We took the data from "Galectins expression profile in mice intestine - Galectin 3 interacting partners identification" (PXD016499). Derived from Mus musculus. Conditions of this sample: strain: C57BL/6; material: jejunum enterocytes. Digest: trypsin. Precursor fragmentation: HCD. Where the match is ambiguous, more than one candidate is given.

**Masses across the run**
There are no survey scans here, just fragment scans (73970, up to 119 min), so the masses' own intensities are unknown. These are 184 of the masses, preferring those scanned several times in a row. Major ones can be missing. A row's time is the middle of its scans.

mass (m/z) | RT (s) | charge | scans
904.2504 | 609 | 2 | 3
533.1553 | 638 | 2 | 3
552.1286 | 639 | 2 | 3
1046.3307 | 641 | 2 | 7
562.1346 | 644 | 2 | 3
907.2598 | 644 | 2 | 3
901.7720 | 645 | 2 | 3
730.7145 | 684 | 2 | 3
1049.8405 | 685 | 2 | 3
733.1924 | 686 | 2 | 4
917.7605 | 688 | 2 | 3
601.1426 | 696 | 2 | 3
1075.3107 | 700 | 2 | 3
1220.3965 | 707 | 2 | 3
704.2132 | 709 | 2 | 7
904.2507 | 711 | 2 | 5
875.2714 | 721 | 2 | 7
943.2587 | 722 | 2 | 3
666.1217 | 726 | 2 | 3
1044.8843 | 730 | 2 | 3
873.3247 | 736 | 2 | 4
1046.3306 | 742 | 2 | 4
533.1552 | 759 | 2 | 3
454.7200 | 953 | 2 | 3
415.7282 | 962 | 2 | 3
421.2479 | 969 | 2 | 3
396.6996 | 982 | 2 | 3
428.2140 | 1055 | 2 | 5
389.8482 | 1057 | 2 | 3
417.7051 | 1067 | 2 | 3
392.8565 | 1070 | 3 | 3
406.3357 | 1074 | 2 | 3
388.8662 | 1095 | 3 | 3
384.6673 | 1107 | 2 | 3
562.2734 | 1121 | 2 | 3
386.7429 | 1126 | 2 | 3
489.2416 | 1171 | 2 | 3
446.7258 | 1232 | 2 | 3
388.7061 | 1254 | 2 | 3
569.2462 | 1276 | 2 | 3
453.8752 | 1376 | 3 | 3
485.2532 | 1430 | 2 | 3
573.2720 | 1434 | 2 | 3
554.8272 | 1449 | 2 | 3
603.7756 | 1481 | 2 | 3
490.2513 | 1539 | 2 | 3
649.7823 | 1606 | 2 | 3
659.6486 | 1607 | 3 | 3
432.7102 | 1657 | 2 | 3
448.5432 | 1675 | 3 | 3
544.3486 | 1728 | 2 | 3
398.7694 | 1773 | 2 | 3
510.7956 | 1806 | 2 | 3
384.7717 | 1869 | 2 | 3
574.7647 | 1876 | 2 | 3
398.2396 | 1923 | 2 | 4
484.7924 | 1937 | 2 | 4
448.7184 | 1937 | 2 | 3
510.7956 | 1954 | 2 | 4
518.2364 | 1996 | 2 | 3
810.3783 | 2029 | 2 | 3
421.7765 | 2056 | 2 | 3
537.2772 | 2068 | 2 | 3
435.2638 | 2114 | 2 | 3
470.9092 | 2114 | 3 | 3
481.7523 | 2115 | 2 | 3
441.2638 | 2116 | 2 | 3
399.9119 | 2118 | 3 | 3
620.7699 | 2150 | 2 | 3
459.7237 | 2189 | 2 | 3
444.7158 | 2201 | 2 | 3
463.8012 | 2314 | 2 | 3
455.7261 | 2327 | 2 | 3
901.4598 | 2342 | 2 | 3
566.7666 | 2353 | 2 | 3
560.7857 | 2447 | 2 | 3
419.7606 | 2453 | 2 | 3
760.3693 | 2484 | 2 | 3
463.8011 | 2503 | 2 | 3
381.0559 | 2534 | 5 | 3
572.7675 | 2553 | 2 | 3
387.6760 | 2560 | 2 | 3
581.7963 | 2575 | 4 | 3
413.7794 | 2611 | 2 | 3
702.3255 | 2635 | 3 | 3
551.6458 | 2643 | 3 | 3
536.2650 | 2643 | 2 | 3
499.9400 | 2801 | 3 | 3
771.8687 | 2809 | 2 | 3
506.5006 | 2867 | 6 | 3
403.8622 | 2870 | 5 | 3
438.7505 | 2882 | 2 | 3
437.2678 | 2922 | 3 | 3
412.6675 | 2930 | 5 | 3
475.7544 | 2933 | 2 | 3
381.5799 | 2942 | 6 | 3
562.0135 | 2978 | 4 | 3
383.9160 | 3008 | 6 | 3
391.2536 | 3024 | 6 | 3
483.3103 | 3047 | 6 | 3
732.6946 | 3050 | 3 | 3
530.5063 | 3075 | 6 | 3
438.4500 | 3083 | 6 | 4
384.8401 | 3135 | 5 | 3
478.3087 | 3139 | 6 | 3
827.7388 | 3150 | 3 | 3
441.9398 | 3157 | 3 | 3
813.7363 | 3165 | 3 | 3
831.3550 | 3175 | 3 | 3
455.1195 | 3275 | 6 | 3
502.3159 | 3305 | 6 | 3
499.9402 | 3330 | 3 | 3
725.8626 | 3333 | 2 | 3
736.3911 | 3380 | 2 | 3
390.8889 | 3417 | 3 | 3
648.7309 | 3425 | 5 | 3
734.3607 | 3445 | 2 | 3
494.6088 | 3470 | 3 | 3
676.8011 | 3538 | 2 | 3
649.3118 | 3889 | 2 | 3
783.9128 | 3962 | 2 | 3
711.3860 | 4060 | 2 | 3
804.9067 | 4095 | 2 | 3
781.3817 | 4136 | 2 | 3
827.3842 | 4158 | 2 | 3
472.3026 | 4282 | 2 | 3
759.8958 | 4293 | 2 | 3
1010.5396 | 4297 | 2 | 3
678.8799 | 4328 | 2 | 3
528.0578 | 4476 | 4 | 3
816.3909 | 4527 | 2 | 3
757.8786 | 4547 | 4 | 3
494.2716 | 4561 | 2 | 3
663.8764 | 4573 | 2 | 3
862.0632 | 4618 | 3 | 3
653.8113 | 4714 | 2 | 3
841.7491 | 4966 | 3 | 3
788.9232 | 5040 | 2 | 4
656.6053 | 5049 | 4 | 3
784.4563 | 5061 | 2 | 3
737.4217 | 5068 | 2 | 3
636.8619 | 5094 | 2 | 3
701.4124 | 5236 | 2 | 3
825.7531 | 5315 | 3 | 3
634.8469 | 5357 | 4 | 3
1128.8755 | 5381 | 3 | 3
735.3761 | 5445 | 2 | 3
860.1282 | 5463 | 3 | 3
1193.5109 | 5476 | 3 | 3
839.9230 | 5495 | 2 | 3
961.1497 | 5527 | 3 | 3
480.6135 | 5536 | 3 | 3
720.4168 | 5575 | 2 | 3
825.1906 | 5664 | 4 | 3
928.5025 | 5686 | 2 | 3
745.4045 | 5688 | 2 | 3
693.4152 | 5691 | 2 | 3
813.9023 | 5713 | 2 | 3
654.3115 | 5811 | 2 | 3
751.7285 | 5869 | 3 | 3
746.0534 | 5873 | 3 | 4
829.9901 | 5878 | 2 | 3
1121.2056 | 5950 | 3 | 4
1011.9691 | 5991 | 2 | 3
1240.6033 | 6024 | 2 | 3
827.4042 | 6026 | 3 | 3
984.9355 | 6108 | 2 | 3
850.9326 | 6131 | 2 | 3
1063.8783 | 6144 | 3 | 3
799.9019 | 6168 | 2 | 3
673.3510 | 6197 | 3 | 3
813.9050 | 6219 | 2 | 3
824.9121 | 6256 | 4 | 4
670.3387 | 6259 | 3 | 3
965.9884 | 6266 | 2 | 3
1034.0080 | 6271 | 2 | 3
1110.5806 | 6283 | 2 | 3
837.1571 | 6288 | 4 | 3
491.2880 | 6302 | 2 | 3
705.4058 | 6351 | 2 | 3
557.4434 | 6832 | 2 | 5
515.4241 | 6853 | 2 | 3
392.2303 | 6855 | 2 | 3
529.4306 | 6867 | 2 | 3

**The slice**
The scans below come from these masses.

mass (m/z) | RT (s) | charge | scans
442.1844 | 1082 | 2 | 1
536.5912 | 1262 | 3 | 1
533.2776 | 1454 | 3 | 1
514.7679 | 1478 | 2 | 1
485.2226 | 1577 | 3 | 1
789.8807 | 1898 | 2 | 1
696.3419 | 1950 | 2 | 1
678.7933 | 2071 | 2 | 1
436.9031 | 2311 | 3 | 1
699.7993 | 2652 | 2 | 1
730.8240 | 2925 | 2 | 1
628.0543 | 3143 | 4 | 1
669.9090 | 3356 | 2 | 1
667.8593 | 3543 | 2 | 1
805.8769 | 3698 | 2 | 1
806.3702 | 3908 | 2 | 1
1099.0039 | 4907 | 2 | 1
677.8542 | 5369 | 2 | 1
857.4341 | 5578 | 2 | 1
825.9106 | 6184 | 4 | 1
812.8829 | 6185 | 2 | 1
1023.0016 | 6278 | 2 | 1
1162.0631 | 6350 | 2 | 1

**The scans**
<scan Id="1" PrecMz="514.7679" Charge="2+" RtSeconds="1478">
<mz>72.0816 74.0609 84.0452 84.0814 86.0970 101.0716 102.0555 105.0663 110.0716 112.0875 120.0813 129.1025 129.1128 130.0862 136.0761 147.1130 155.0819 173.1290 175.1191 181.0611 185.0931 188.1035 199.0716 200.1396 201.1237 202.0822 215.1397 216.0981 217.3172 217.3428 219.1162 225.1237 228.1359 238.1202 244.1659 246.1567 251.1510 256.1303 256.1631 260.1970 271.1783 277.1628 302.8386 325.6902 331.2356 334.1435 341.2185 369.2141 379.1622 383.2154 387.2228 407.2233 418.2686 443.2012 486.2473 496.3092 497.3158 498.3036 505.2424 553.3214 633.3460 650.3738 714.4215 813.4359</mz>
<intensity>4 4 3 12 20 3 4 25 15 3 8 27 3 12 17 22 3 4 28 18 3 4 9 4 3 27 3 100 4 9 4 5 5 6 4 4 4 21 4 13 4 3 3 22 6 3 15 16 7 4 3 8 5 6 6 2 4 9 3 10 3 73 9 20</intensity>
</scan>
Fragment matches: 216.0981 [b2+], 650.3738 [y6+], 175.1191 [y1+], 325.6902 [y6++], 86.0970 [imm(L/I)], 813.4359 [y7+], 136.0761 [imm(Y)], 110.0716 [imm(H)], 553.3214 [y5+], 199.0716 [b2-NH3+], 407.2233 [y7++], 379.1622 [b3+], 383.2154 [y3+], 246.1567 [y2+], 188.1035 [a2+], 251.1510 [int. LH], 633.3460 [y6-NH3+], 112.0875 [imm(R-NH3)], 155.0819 [int. PG], 129.1128 [imm(R)], 84.0452 [imm(Q-NH3)], 277.1628 [y5++], 101.0716 [imm(Q)]
Likeliest peptide: SQYPGLHAR
Conf.: high, 99%
Lower-ranked matches: none

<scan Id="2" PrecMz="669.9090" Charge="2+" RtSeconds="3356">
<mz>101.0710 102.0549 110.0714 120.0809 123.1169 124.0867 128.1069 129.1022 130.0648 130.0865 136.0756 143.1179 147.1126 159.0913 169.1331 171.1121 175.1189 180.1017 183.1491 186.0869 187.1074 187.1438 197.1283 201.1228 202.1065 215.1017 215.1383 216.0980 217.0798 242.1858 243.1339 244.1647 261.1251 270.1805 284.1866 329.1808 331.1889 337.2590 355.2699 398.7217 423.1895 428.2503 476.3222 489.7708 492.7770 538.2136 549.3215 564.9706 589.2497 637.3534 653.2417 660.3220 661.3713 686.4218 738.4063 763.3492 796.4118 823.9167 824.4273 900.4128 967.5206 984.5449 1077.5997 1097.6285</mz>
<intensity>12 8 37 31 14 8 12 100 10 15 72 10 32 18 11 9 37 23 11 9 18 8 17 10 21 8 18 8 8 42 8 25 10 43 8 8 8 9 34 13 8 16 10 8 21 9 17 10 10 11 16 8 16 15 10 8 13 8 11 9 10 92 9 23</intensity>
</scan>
Fragment matches: 984.5449 [y9+], 242.1858 [b2+], 175.1189 [y1+], 355.2699 [b3+], 1097.6285 [y10+], 492.7770 [y9++], 549.3215 [y10++], 686.4218 [y6+], 967.5206 [y9-NH3+], 337.2590 [b3-H2O+]
Likeliest peptide: IKLPSNPISTLR
Conf.: fairly high, 90%
Lower-ranked matches: none

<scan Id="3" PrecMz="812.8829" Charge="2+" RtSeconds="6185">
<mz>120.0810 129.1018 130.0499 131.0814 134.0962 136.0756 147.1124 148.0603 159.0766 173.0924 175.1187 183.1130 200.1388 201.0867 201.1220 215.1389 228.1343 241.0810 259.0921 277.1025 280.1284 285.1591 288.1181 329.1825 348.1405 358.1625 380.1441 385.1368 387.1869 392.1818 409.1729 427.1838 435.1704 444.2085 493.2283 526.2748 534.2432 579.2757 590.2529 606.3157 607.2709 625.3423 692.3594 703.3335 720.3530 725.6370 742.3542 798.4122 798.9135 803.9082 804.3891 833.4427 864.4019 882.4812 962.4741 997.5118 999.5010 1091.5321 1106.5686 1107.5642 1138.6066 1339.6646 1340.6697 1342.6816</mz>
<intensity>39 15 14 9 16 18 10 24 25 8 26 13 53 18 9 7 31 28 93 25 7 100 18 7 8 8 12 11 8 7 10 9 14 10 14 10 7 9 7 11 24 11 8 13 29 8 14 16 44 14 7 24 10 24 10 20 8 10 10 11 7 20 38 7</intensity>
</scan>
Fragment matches: 259.0921 [y2-H2O+], 200.1388 [a2+], 228.1343 [b2+], 720.3530 [b6+], 277.1025 [y2+], 148.0603 [y1+], 833.4427 [b7+], 607.2709 [b5+], 136.0756 [imm(Y)], 288.1181 [int. SAE], 435.1704 [y4+], 493.2283 [int. ITDY], 130.0499 [y1-H2O+], 703.3335 [b6-NH3+], 380.1441 [int. TDY], 962.4741 [b8+], 444.2085 [b4+], 1091.5321 [b9+], 427.1838 [b4-NH3+], 579.2757 [a5+], 358.1625 [int. EEV], 348.1405 [y3+], 692.3594 [a6+], 387.1869 [int. EVSA], 392.1818 [int. DYL], 534.2432 [y5+], 590.2529 [b5-NH3+], 329.1825 [b3+]
Likeliest peptide: NITDYLIEEVSAEE
Conf.: high, 99%
Lower-ranked matches: none

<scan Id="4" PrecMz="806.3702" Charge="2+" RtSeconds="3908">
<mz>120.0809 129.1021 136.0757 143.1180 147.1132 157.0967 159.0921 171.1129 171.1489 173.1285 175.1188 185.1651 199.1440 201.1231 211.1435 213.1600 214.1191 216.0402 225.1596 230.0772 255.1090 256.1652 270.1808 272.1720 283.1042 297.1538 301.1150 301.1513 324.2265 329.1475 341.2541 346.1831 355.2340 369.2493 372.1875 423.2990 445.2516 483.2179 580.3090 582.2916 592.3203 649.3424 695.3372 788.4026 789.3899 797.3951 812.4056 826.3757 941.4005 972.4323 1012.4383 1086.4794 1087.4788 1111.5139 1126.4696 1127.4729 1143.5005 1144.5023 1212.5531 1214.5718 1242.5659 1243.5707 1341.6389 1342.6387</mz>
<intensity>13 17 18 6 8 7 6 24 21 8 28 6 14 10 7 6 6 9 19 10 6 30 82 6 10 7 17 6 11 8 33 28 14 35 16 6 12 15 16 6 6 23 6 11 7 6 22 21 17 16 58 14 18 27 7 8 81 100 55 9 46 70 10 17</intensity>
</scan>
Fragment matches: 1012.4383 [y8+], 1212.5531 [y10+], 175.1188 [y1+], 1111.5139 [y9+], 826.3757 [y6+], 136.0757 [imm(Y)], 941.4005 [y7+], 301.1150 [b4+], 580.3090 [y4+], 483.2179 [b6-H2O+], 283.1042 [b4-H2O+], 230.0772 [int. N[Deamidated]GG], 329.1475 [int. N[Deamidated]GGV], 695.3372 [y5+], 214.1191 [int. GGV], 582.2916 [b7-H2O+]
Likeliest peptide: AN[Deamidated]GGVTVADMDYIER
Conf.: high, 98%
Lower-ranked matches: none

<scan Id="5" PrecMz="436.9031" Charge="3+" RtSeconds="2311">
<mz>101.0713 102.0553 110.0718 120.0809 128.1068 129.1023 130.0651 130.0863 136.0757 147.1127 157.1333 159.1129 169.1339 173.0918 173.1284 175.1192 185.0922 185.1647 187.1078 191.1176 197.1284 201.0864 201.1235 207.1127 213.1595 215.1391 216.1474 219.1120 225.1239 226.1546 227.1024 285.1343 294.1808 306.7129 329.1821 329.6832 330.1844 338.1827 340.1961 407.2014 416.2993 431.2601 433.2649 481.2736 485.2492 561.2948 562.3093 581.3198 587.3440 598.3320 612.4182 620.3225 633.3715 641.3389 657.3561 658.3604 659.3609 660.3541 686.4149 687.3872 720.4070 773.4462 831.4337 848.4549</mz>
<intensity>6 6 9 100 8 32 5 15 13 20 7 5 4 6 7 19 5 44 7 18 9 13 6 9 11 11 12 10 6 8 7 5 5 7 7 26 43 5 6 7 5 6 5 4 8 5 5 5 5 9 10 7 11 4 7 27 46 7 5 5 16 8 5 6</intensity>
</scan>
Fragment matches: 120.0809 [imm(F)], 129.1023 [y1-H2O+], 147.1127 [y1+], 191.1176 [a2+], 720.4070 [y6+], 130.0863 [y1-NH3+], 633.3715 [y5+], 219.1120 [b2+], 329.1821 [int. LQS], 848.4549 [y7+], 340.1961 [int. PNK], 101.0713 [imm(Q)], 102.0553 [imm(E)], 581.3198 [y10++], 294.1808 [y2+], 831.4337 [y7-NH3+], 481.2736 [y8++]
Likeliest peptide: FAELQSPNKFK
Conf.: high, 99%
Lower-ranked matches: none

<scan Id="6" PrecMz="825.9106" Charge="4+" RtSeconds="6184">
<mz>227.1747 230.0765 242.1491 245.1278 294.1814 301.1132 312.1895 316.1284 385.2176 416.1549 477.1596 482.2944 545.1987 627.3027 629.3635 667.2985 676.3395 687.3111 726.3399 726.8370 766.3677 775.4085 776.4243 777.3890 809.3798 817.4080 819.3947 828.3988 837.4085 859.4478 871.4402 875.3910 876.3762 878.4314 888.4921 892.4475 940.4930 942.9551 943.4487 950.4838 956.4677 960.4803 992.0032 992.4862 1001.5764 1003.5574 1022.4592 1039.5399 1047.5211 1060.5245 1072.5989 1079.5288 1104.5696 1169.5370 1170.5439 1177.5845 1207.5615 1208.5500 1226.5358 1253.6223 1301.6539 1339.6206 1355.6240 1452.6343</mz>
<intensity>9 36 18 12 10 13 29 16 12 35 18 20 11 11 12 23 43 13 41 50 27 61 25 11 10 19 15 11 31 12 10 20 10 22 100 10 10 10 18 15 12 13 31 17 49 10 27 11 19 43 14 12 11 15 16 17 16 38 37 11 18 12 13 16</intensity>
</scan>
Fragment matches: 888.4921 [y7+], 775.4085 [y6+], 1001.5764 [y8+], 676.3395 [y5+], 230.0765 [b2+], 416.1549 [b3+], 301.1132 [int. ADN], 385.2176 [y3+], 545.1987 [b4+]
Likeliest peptide: NDWETTIENFHVVETLADNAIIVYQTHK
Conf.: fairly high, 90%
Lower-ranked matches: none

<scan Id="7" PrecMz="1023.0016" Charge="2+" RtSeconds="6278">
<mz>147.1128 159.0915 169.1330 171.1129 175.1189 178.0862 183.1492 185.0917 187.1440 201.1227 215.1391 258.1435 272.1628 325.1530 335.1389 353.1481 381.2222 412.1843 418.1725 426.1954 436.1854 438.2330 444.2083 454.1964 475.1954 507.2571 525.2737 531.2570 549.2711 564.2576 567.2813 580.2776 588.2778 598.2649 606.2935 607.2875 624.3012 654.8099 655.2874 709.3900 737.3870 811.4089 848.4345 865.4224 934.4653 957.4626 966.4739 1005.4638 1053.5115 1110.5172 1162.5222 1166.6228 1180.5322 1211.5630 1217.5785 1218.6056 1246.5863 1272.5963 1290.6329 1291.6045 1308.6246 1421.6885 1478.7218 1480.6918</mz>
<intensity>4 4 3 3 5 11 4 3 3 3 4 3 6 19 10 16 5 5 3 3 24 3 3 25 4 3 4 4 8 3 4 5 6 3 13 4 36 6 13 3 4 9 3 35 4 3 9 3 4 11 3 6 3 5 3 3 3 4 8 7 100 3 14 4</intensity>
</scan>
Fragment matches: 1308.6246 [y12+], 624.3012 [b5+], 865.4224 [y7+], 454.1964 [b3+], 436.1854 [b3-H2O+], 325.1530 [a2+], 353.1481 [b2+], 1478.7218 [y14+], 655.2874 [y5+], 606.2935 [y11++], 178.0862 [a1+], 1110.5172 [y10+], 335.1389 [b2-H2O+], 966.4739 [y8+], 549.2711 [b4-H2O+], 1291.6045 [y12-NH3+], 654.8099 [y12++], 1211.5630 [y11+], 147.1128 [y1+], 215.1391 [int. TL], 567.2813 [b4+], 737.3870 [b6+], 1053.5115 [y9+], 187.1440 [int. TL-CO], 426.1954 [a3+], 171.1129 [int. LG], 709.3900 [a6+], 598.2649 [y4+], 258.1435 [y2-NH3+], 438.2330 [y3+], 444.2083 [int. PTGST], 1421.6885 [y13+]
Likeliest peptide: [Acetyl]-YFTLGLPTGSTPLGC[Carbamidomethyl]YQK
Conf.: fairly high, 90%
Lower-ranked matches: none

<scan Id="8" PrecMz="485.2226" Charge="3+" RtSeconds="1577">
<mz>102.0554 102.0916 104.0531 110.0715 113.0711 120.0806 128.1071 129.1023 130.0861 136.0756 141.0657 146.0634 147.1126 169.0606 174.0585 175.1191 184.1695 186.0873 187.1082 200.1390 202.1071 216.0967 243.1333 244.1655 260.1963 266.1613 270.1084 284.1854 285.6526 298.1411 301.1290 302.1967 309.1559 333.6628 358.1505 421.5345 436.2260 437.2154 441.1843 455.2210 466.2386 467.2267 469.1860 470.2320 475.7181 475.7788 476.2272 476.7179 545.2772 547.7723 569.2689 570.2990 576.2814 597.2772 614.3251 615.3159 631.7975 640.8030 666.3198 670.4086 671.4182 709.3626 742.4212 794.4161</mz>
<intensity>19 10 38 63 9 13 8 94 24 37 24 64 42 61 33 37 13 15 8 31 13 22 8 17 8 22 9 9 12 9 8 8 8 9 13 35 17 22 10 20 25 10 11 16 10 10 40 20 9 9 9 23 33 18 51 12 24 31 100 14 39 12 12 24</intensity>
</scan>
Fragment matches: none made
Likeliest peptide: unassigned

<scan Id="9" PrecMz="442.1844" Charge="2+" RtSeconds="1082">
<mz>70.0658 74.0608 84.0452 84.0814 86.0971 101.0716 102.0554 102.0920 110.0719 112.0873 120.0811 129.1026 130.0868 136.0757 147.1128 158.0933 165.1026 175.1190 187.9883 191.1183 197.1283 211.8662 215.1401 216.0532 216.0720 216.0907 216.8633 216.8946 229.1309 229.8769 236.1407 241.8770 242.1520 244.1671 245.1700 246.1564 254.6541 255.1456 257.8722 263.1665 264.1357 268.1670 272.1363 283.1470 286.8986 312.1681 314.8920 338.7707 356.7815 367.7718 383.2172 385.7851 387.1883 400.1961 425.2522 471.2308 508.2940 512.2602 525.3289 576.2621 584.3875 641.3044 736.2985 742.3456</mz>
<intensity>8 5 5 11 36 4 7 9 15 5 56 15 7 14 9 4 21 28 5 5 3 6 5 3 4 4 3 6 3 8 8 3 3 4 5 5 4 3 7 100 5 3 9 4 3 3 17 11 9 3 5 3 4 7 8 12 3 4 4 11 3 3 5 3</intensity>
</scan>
Fragment matches: 120.0811 [imm(F)], 129.1026 [y1-H2O+], 84.0814 [imm(K-NH3)], 576.2621 [y5+], 147.1128 [y1+], 102.0554 [imm(E)], 130.0868 [y1-NH3+], 84.0452 [imm(E-H2O)], 736.2985 [y6+], 101.0716 [imm(Q)], 387.1883 [y3-NH3+]
Likeliest peptide: FC[Carbamidomethyl]GDQEK
Conf.: fairly high, 90%
Lower-ranked matches: none
Apparently also in the isolation window: RDQALTEEHAR [z=3] - 175.1190 [y1+], 246.1564 [y2+], 272.1363 [b2+], 383.2172 [y3+], 400.1961 [b3+], 471.2308 [b4+], 512.2602 [y4+], 641.3044 [y5+], 742.3456 [y6+]

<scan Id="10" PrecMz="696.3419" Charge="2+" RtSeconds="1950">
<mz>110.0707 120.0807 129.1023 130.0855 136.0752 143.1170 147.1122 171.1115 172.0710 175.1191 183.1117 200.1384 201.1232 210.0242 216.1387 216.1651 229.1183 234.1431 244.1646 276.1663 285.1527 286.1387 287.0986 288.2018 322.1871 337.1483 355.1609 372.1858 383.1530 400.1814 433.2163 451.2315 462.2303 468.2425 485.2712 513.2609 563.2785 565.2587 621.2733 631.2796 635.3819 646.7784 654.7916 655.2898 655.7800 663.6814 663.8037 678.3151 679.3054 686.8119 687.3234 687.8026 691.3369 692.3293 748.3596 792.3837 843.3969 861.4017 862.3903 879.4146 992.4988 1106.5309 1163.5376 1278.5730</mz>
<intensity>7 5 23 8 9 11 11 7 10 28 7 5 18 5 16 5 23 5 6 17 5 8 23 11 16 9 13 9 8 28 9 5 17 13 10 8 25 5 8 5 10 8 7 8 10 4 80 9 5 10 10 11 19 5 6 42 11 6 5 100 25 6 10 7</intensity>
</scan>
Fragment matches: 879.4146 [y8+], 792.3837 [y7+], 400.1814 [b4+], 175.1191 [y1+], 563.2785 [y5+], 992.4988 [y9+], 287.0986 [int. DGN], 229.1183 [b2+], 691.3369 [y6+], 201.1232 [a2+], 276.1663 [y2+], 462.2303 [y4+], 485.2712 [a5+], 172.0710 [int. GN], 372.1858 [a4+], 513.2609 [b5+], 286.1387 [b3+], 383.1530 [b4-NH3+], 861.4017 [y8-H2O+], 1106.5309 [y10+], 285.1527 [int. GNL], 631.2796 [y12-NH3++], 862.3903 [y8-NH3+]
Likeliest peptide: LDGNLSTQTGETR
Conf.: high, 99%
Lower-ranked matches: none

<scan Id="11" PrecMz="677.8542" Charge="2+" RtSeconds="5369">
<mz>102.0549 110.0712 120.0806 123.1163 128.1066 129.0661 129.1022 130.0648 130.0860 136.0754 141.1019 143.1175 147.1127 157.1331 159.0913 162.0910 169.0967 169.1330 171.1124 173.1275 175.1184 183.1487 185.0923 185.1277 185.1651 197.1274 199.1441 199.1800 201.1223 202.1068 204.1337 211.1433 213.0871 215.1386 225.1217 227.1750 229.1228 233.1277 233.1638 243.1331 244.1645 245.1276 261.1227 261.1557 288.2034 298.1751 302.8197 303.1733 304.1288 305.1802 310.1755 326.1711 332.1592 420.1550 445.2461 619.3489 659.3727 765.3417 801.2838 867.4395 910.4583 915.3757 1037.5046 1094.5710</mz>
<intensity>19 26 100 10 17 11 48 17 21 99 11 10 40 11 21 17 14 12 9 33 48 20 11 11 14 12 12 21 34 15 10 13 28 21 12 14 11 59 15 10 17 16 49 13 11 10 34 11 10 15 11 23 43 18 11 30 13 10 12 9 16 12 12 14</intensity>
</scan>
Fragment matches: none made
Likeliest peptide: not identified

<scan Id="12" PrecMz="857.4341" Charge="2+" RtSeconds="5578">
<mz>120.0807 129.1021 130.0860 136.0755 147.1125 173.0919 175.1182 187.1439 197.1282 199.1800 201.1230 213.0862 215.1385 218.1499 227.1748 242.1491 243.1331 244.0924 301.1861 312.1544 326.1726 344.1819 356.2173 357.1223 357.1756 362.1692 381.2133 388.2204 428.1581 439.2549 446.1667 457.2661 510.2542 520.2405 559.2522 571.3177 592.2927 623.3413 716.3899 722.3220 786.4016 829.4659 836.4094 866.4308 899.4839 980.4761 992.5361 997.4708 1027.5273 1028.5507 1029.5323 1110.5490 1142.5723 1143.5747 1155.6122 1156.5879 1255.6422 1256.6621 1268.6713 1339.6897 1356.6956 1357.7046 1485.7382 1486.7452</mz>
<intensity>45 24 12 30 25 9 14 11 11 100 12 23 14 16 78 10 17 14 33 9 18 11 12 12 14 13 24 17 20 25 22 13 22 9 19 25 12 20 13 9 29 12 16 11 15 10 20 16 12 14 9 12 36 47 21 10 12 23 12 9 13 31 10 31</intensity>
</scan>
Fragment matches: 301.1861 [y3+], 136.0755 [imm(Y)], 147.1125 [y1+], 129.1021 [y1-H2O+], 446.1667 [b4+], 1155.6122 [y10+], 992.5361 [y9+], 428.1581 [b4-H2O+], 559.2522 [b5+], 388.2204 [y4+], 716.3899 [y7+], 1268.6713 [y11+], 829.4659 [y8+], 130.0860 [y1-NH3+], 357.1223 [b3-H2O+], 722.3220 [b6+]
Likeliest peptide: [Acetyl]-AC[Carbamidomethyl]TALYYLSQLSPGK
Conf.: fairly high, 90%
Lower-ranked matches: none

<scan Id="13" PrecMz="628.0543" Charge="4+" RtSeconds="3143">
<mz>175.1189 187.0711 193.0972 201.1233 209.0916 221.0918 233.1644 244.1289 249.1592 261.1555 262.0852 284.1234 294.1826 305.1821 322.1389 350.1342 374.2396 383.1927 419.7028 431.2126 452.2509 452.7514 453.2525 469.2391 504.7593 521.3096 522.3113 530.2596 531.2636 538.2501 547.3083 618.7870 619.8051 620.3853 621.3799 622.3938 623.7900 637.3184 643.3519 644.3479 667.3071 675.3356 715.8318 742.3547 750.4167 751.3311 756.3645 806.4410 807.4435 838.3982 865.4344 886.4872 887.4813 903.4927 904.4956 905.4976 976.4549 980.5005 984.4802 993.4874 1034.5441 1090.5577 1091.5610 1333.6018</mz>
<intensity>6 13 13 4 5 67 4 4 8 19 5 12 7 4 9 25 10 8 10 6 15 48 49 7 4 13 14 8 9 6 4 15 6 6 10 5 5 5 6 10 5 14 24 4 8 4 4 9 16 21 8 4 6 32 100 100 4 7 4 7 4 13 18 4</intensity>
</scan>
Fragment matches: 715.8318 [y13++], 838.3982 [b7+], 675.3356 [b6+], 419.7028 [b7++], 531.2636 [b10-H2O++], 469.2391 [b8++], 431.2126 [b4+], 667.3071 [y12++], 623.7900 [y11++], 305.1821 [y3+], 547.3083 [y5+], 1333.6018 [y12+], 504.7593 [b9++]
Likeliest peptide: HHGVPFYVAAPSSSC[Carbamidomethyl]DLHLETGK
Conf.: fairly high, 90%
Lower-ranked matches: none
Apparently also in the isolation window: YGEPGEVFINK [z=2] - 221.0918 [b2+], 261.1555 [y2+], 350.1342 [b3+], 374.2396 [y3+], 521.3096 [y4+], 806.4410 [y7+], 903.4927 [y8+]

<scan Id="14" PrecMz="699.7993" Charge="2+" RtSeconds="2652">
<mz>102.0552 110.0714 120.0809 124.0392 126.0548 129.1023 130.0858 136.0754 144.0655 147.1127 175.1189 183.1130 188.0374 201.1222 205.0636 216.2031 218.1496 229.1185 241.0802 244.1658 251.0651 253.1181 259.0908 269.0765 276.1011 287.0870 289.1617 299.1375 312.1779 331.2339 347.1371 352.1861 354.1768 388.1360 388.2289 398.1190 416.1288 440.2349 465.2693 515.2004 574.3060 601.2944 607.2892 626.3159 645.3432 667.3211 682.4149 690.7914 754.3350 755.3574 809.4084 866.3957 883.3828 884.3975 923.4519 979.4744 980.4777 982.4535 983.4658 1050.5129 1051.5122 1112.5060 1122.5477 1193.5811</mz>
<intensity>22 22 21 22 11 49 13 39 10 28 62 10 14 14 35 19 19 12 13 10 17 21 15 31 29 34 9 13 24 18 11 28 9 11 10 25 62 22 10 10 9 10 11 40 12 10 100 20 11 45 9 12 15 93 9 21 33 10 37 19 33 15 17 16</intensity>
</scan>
Fragment matches: 884.3975 [y6+], 416.1288 [b3+], 175.1189 [y1+], 755.3574 [y5+], 626.3159 [y4+], 983.4658 [y7+], 287.0870 [b2+], 269.0765 [b2-H2O+], 398.1190 [b3-H2O+], 312.1779 [y2+], 110.0714 [imm(H)], 440.2349 [y3+], 102.0552 [imm(E)], 690.7914 [p-H2O++], 259.0908 [a2+], 1112.5060 [y8+], 201.1222 [int. EV-CO], 229.1185 [int. EV], 866.3957 [y6-H2O+], 388.1360 [a3+], 515.2004 [b4+], 144.0655 [a1+]
Likeliest peptide: [Acetyl]-EDEVEEWQHR
Conf.: medium, 80%
Lower-ranked matches: none

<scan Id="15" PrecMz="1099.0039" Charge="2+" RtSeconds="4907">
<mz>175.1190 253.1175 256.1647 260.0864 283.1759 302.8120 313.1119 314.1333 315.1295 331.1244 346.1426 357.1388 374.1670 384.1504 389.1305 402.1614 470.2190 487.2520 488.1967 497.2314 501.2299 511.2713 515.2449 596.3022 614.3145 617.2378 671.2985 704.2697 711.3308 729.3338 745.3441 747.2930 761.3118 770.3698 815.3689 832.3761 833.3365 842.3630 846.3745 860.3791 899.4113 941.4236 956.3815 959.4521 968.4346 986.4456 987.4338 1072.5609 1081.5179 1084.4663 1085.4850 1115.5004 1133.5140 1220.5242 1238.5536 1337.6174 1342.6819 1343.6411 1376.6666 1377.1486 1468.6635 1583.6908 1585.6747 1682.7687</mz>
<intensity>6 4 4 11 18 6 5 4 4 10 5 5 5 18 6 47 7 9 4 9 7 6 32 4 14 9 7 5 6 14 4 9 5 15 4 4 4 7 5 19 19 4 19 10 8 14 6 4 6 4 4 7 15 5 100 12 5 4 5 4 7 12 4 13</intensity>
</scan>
Fragment matches: 1238.5536 [y11+], 402.1614 [b5+], 515.2449 [b6+], 956.3815 [y8+], 860.3791 [b9+], 384.1504 [b5-H2O+], 283.1759 [int. PGK], 729.3338 [b8+], 614.3145 [b7+], 1682.7687 [y15+], 1583.6908 [y14+], 1337.6174 [y12+], 260.0864 [b3+], 331.1244 [b4+], 959.4521 [b10+], 497.2314 [b6-H2O+], 617.2378 [int. PMC[Carbamidomethyl]VE], 487.2520 [a6+], 1468.6635 [y13+], 842.3630 [b9-H2O+], 671.2985 [int. PGKPMC[Carbamidomethyl]], 389.1305 [int. PMC[Carbamidomethyl]], 511.2713 [int. PGKPM], 711.3308 [b8-H2O+], 346.1426 [int. VDM], 313.1119 [b4-H2O+], 374.1670 [a5+], 704.2697 [int. PMC[Carbamidomethyl]VES], 1084.4663 [y9+], 253.1175 [y2+], 488.1967 [int. PMC[Carbamidomethyl]V], 256.1647 [int. AAI], 815.3689 [b16++], 315.1295 [int. GDAA], 596.3022 [b7-H2O+]
Likeliest peptide: SGDAAIVDMVPGKPMC[Carbamidomethyl]VESFS
Conf.: high, 99%
Lower-ranked matches: none

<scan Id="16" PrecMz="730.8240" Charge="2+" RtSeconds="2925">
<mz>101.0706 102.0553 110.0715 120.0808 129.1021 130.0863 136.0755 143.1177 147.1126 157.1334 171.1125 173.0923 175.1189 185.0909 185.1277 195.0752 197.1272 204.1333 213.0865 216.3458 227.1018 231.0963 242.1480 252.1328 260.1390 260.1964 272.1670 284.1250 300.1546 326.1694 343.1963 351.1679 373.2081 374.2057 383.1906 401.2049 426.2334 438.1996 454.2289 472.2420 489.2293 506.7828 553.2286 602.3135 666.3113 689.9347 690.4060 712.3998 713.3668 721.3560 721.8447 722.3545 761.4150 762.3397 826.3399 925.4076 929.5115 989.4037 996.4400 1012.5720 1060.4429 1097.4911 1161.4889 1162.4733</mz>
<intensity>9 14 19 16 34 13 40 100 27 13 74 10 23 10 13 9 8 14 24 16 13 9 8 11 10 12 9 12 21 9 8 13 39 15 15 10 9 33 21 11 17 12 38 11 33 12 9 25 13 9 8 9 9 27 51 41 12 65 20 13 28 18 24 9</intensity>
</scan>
Fragment matches: 143.1177 [a2+], 171.1125 [b2+], 989.4037 [y8+], 826.3399 [y7+], 925.4076 [y8-CH4SO+], 136.0755 [imm(Y)], 373.2081 [a4+], 553.2286 [y5+], 129.1021 [y1-H2O+], 438.1996 [y4+], 666.3113 [y6+], 1060.4429 [y9+], 762.3397 [y7-CH4SO+], 147.1126 [y1+], 213.0865 [int. ET-H2O], 1161.4889 [y10+], 300.1546 [b3+], 454.2289 [b5-H2O+], 996.4400 [y9-CH4SO+], 1097.4911 [y10-CH4SO+], 489.2293 [y5-CH4SO+], 383.1906 [b4-H2O+], 374.2057 [y4-CH4SO+], 102.0553 [imm(E)], 204.1333 [y2+], 351.1679 [y3+], 130.0863 [y1-NH3+], 472.2420 [b5+], 602.3135 [y6-CH4SO+], 173.0923 [int. TA], 401.2049 [b4+], 231.0963 [int. ET]
Likeliest peptide: GLETAYC[Carbamidomethyl]IDSM[Oxidation]GK
Conf.: high, 99%
Lower-ranked matches: none

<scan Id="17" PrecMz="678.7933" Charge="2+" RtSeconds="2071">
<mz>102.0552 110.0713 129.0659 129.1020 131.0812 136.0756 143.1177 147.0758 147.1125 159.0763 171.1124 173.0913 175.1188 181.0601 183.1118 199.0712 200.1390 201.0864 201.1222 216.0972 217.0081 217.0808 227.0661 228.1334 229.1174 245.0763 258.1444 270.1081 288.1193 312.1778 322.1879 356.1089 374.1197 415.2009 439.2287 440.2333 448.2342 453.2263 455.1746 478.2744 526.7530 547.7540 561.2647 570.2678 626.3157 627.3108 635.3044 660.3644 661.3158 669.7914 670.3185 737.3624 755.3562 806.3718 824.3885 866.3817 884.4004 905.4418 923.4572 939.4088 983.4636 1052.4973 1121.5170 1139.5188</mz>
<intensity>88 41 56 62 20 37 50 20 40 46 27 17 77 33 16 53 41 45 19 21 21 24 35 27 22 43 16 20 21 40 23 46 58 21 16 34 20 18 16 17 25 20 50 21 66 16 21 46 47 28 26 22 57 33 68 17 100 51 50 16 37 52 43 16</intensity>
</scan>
Fragment matches: 884.4004 [y6+], 102.0552 [a1+], 175.1188 [y1+], 626.3157 [y4+], 374.1197 [b3+], 755.3562 [y5+], 356.1089 [b3-H2O+], 245.0763 [b2+], 110.0713 [imm(H)], 312.1778 [y2+], 983.4636 [y7+], 227.0661 [b2-H2O+], 440.2333 [y3+], 669.7914 [p-H2O++], 217.0808 [a2+], 547.7540 [y8-H2O++], 866.3817 [y6-H2O+], 455.1746 [b4-H2O+]
Likeliest peptide: EDEVEEWQHR
Conf.: high, 99%
Lower-ranked matches: none

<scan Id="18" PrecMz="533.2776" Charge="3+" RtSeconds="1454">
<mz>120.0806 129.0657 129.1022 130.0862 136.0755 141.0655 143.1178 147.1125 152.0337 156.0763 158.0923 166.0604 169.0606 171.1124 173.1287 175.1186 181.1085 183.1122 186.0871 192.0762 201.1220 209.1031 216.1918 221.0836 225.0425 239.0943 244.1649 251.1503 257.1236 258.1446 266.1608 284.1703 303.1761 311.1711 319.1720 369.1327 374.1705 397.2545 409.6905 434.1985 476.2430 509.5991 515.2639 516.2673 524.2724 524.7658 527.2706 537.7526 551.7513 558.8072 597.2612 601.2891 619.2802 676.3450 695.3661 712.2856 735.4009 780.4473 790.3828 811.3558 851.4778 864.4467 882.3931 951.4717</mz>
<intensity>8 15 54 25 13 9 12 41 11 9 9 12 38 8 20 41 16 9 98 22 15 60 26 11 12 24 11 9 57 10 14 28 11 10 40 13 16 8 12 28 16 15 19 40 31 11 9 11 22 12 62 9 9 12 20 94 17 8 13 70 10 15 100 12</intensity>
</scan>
Fragment matches: 209.1031 [b2+], 129.1022 [y1-H2O+], 147.1125 [y1+], 284.1703 [y2+], 130.0862 [y1-NH3+], 551.7513 [b9++], 695.3661 [y11++], 181.1085 [a2+], 374.1705 [b6++], 509.5991 [y12+++], 266.1608 [y2-H2O+], 369.1327 [b3+], 409.6905 [b7++], 558.8072 [y9++], 851.4778 [y7+], 601.2891 [b10++], 527.2706 [p-H2O+++], 619.2802 [b5+], 120.0806 [imm(F)], 780.4473 [y6+], 397.2545 [y3+]
Likeliest peptide: AHC[Carbamidomethyl]LHQAFHVLHK
Conf.: high, 99%
Lower-ranked matches: none
Apparently also in the isolation window: GQAVDYDGSR [z=2] - 175.1186 [y1+], 186.0871 [b2+], 257.1236 [b3+], 319.1720 [y3+], 434.1985 [y4+], 597.2612 [y5+], 712.2856 [y6+], 811.3558 [y7+], 882.3931 [y8+]

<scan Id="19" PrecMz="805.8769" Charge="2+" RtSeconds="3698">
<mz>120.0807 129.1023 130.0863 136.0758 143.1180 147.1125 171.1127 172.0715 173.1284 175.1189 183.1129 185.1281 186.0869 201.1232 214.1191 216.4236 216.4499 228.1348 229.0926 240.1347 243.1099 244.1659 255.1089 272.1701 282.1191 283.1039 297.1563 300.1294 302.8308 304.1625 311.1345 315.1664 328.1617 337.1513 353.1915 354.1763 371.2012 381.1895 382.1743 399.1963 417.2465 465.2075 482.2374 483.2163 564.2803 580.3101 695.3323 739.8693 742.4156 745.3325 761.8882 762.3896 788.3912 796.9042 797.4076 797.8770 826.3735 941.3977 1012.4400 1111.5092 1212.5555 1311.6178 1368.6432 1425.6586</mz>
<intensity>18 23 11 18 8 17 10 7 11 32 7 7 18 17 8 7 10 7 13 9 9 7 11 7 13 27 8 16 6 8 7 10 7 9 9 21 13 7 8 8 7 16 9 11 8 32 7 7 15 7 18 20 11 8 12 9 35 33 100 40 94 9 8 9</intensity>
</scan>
Compared with scan 4, this peptide measures about 0.99 Da lighter. The peaks in common include that scan's y1+, y4+, y5+, y6+, y7+, y8+, y9+ and y10+. Moved by the same mass: that scan's b4+ to 300.1294.
Fragment matches: 1012.4400 [y8+], 1212.5555 [y10+], 1111.5092 [y9+], 826.3735 [y6+], 941.3977 [y7+], 175.1189 [y1+], 580.3101 [y4+], 283.1039 [b4-NH3+], 136.0758 [imm(Y)], 186.0869 [b2+], 201.1232 [int. VT], 300.1294 [b4+], 282.1191 [b4-H2O+], 371.2012 [a5+], 229.0926 [int. NGG], 483.2163 [b6-NH3+], 173.1284 [int. VT-CO], 315.1664 [int. GGVT], 171.1127 [int. VA], 1311.6178 [y11+], 243.1099 [b3+], 1425.6586 [y13+], 482.2374 [b6-H2O+], 399.1963 [b5+], 143.1180 [int. VA-CO], 382.1743 [b5-NH3+], 214.1191 [int. GGV], 1368.6432 [y12+], 304.1625 [y2+], 695.3323 [y5+], 172.0715 [int. NG], 417.2465 [y3+], 381.1895 [b5-H2O+], 328.1617 [int. NGGV], 183.1129 [int. VT-H2O]
Likeliest peptide: ANGGVTVADMDYIER
Conf.: high, 98%
Lower-ranked matches: none

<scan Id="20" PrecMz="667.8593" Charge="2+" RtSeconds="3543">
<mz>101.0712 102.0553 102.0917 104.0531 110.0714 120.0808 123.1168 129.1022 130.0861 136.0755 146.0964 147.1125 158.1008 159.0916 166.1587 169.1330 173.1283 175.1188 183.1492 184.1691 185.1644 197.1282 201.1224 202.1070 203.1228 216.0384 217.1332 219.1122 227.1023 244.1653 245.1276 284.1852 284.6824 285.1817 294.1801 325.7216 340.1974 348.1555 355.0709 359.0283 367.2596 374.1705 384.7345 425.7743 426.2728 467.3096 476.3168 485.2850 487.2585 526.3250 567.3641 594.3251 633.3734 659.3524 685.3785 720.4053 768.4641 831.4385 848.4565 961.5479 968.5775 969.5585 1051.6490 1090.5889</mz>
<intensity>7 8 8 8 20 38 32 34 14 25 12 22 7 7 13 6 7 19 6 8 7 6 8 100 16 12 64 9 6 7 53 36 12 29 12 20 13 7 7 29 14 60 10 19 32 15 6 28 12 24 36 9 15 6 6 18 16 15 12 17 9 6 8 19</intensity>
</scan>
Relative to scan 5, the neutral mass is about 26.02 Da heavier. The peaks in common include scan 5's y1+, y2+, y5+, y6+ and y7+. Shifted by that mass: that scan's b2+ to 245.1276.
Fragment matches: 217.1332 [a2+], 374.1705 [b3+], 245.1276 [b2+], 120.0808 [imm(F)], 129.1022 [y1-H2O+], 147.1125 [y1+], 1090.5889 [y9+], 720.4053 [y6+], 961.5479 [y8+], 831.4385 [y7-NH3+], 633.3734 [y5+], 130.0861 [y1-NH3+], 340.1974 [int. PNK], 487.2585 [b4+], 146.0964 [a1+], 294.1801 [y2+], 848.4565 [y7+], 102.0553 [imm(E)], 101.0712 [imm(Q)], 659.3524 [p-NH3++]
Likeliest peptide: [Delta:H(2)C(2)]-FAELQSPNKFK
Conf.: low, 60%
Lower-ranked matches: none

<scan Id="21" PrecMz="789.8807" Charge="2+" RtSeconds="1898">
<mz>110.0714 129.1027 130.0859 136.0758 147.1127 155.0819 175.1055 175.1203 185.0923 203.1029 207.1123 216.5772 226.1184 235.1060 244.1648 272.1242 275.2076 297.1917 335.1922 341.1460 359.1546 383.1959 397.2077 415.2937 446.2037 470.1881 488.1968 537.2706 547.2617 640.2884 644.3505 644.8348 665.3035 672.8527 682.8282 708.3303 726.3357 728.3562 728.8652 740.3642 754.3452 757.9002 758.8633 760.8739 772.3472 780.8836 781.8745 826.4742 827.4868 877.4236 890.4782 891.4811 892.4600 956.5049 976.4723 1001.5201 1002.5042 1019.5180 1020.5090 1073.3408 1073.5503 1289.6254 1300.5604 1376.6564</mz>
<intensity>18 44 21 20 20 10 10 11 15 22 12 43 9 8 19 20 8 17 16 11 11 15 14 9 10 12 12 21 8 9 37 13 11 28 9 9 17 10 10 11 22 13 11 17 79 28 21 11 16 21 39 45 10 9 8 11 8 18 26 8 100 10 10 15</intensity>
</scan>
Fragment matches: 1073.5503 [y10+], 129.1027 [y1-H2O+], 203.1029 [b2+], 130.0859 [y1-NH3+], 877.4236 [y8+], 537.2706 [y10++], 272.1242 [b3-H2O+], 147.1127 [y1+], 335.1922 [y3+], 1376.6564 [y13+], 185.0923 [b2-H2O+], 488.1968 [b5-H2O+], 359.1546 [b4-H2O+], 1289.6254 [y12+], 175.1055 [a2+]
Likeliest peptide: TTSSEPVDQAEVTSK
Conf.: fairly high, 90%
Lower-ranked matches: none

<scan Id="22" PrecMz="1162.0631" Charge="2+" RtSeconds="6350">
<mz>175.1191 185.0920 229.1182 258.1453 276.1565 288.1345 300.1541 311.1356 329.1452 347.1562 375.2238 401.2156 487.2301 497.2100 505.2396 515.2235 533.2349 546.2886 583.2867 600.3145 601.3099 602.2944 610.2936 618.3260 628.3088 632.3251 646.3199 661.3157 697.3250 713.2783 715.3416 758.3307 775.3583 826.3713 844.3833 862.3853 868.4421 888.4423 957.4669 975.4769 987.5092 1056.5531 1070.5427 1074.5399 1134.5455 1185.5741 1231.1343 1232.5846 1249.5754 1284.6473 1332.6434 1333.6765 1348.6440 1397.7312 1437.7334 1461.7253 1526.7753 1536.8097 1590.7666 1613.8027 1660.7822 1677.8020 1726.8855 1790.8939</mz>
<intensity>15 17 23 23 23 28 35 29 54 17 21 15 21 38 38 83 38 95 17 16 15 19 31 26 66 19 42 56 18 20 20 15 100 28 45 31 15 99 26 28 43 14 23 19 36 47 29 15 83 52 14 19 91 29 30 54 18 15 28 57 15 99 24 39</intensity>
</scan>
Fragment matches: 775.3583 [y7+], 1677.8020 [y15+], 888.4423 [y8+], 546.2886 [y5+], 1348.6440 [y12+], 1249.5754 [y11+], 515.2235 [b5-H2O+], 628.3088 [b6-H2O+], 1613.8027 [y15-CH4SO+], 661.3157 [y6+], 1461.7253 [y13+], 329.1452 [b4-H2O+], 1284.6473 [y12-CH4SO+], 1185.5741 [y11-CH4SO+], 844.3833 [b8-H2O+], 987.5092 [y9+], 646.3199 [b6+], 1790.8939 [y16+], 505.2396 [a5+], 533.2349 [b5+], 1134.5455 [y10+], 1397.7312 [y13-CH4SO+], 975.4769 [b9+], 288.1345 [int. TW], 1590.7666 [y14+], 957.4669 [b9-H2O+], 618.3260 [a6+], 1726.8855 [y16-CH4SO+], 258.1453 [y2-H2O+], 229.1182 [int. VE], 1070.5427 [y10-CH4SO+], 276.1565 [y2+], 375.2238 [y3+], 715.3416 [b7-H2O+], 1074.5399 [b10+], 1526.7753 [y14-CH4SO+], 347.1562 [b4+], 758.3307 [y7-NH3+], 1660.7822 [y15-NH3+], 401.2156 [int. TWL]
Likeliest peptide: SGTTWLSEIVDM[Oxidation]VLNDGNVEK
Conf.: high, 99%
Lower-ranked matches: none

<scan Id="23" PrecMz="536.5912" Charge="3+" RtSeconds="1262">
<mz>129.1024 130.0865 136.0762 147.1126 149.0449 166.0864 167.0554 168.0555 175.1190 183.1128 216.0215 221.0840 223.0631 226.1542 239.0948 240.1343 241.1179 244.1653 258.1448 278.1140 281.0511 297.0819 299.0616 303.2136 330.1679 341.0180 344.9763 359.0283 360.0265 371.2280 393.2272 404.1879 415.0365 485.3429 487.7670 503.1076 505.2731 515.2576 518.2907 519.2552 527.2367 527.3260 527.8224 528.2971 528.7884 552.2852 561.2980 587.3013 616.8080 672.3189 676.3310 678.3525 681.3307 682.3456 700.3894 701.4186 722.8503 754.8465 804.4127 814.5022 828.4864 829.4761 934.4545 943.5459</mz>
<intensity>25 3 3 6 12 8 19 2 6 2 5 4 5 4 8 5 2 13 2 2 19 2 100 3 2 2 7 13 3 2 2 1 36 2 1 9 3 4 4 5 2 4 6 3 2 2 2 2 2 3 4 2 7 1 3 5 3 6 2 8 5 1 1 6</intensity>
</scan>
Fragment matches: 681.3307 [y11++], 754.8465 [y12++], 175.1190 [y1+], 676.3310 [y5+], 515.2576 [p-CH4SO+++], 722.8503 [y12-CH4SO++], 303.2136 [y2+], 672.3189 [y11-H2O++], 183.1128 [b2-CH4SO+], 561.2980 [y4+], 804.4127 [y6+], 616.8080 [y10++], 552.2852 [y9++], 487.7670 [y8++]
Likeliest peptide: VM[Oxidation]EEEGLKDEEKR
Conf.: fairly high, 90%
Lower-ranked matches: none

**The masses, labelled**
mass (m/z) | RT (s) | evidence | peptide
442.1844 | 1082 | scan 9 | FC[Carbamidomethyl]GDQEK
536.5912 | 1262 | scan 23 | VM[Oxidation]EEEGLKDEEKR
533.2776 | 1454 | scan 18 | AHC[Carbamidomethyl]LHQAFHVLHK
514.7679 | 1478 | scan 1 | SQYPGLHAR
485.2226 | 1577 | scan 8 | unassigned
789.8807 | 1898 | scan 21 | TTSSEPVDQAEVTSK
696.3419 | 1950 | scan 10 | LDGNLSTQTGETR
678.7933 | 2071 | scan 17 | EDEVEEWQHR
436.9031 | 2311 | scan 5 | FAELQSPNKFK
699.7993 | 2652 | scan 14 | [Acetyl]-EDEVEEWQHR (uncertain)
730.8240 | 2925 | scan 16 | GLETAYC[Carbamidomethyl]IDSM[Oxidation]GK
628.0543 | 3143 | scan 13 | HHGVPFYVAAPSSSC[Carbamidomethyl]DLHLETGK
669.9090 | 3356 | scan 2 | IKLPSNPISTLR
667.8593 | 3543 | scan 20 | [Delta:H(2)C(2)]-FAELQSPNKFK (uncertain)
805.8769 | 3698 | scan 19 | ANGGVTVADMDYIER
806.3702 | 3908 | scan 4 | AN[Deamidated]GGVTVADMDYIER
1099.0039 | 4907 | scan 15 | SGDAAIVDMVPGKPMC[Carbamidomethyl]VESFS
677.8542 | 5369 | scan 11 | unassigned
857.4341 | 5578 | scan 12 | [Acetyl]-AC[Carbamidomethyl]TALYYLSQLSPGK
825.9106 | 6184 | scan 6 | NDWETTIENFHVVETLADNAIIVYQTHK
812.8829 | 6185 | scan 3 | NITDYLIEEVSAEE
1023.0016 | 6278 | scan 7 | [Acetyl]-YFTLGLPTGSTPLGC[Carbamidomethyl]YQK
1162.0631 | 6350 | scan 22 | SGTTWLSEIVDM[Oxidation]VLNDGNVEK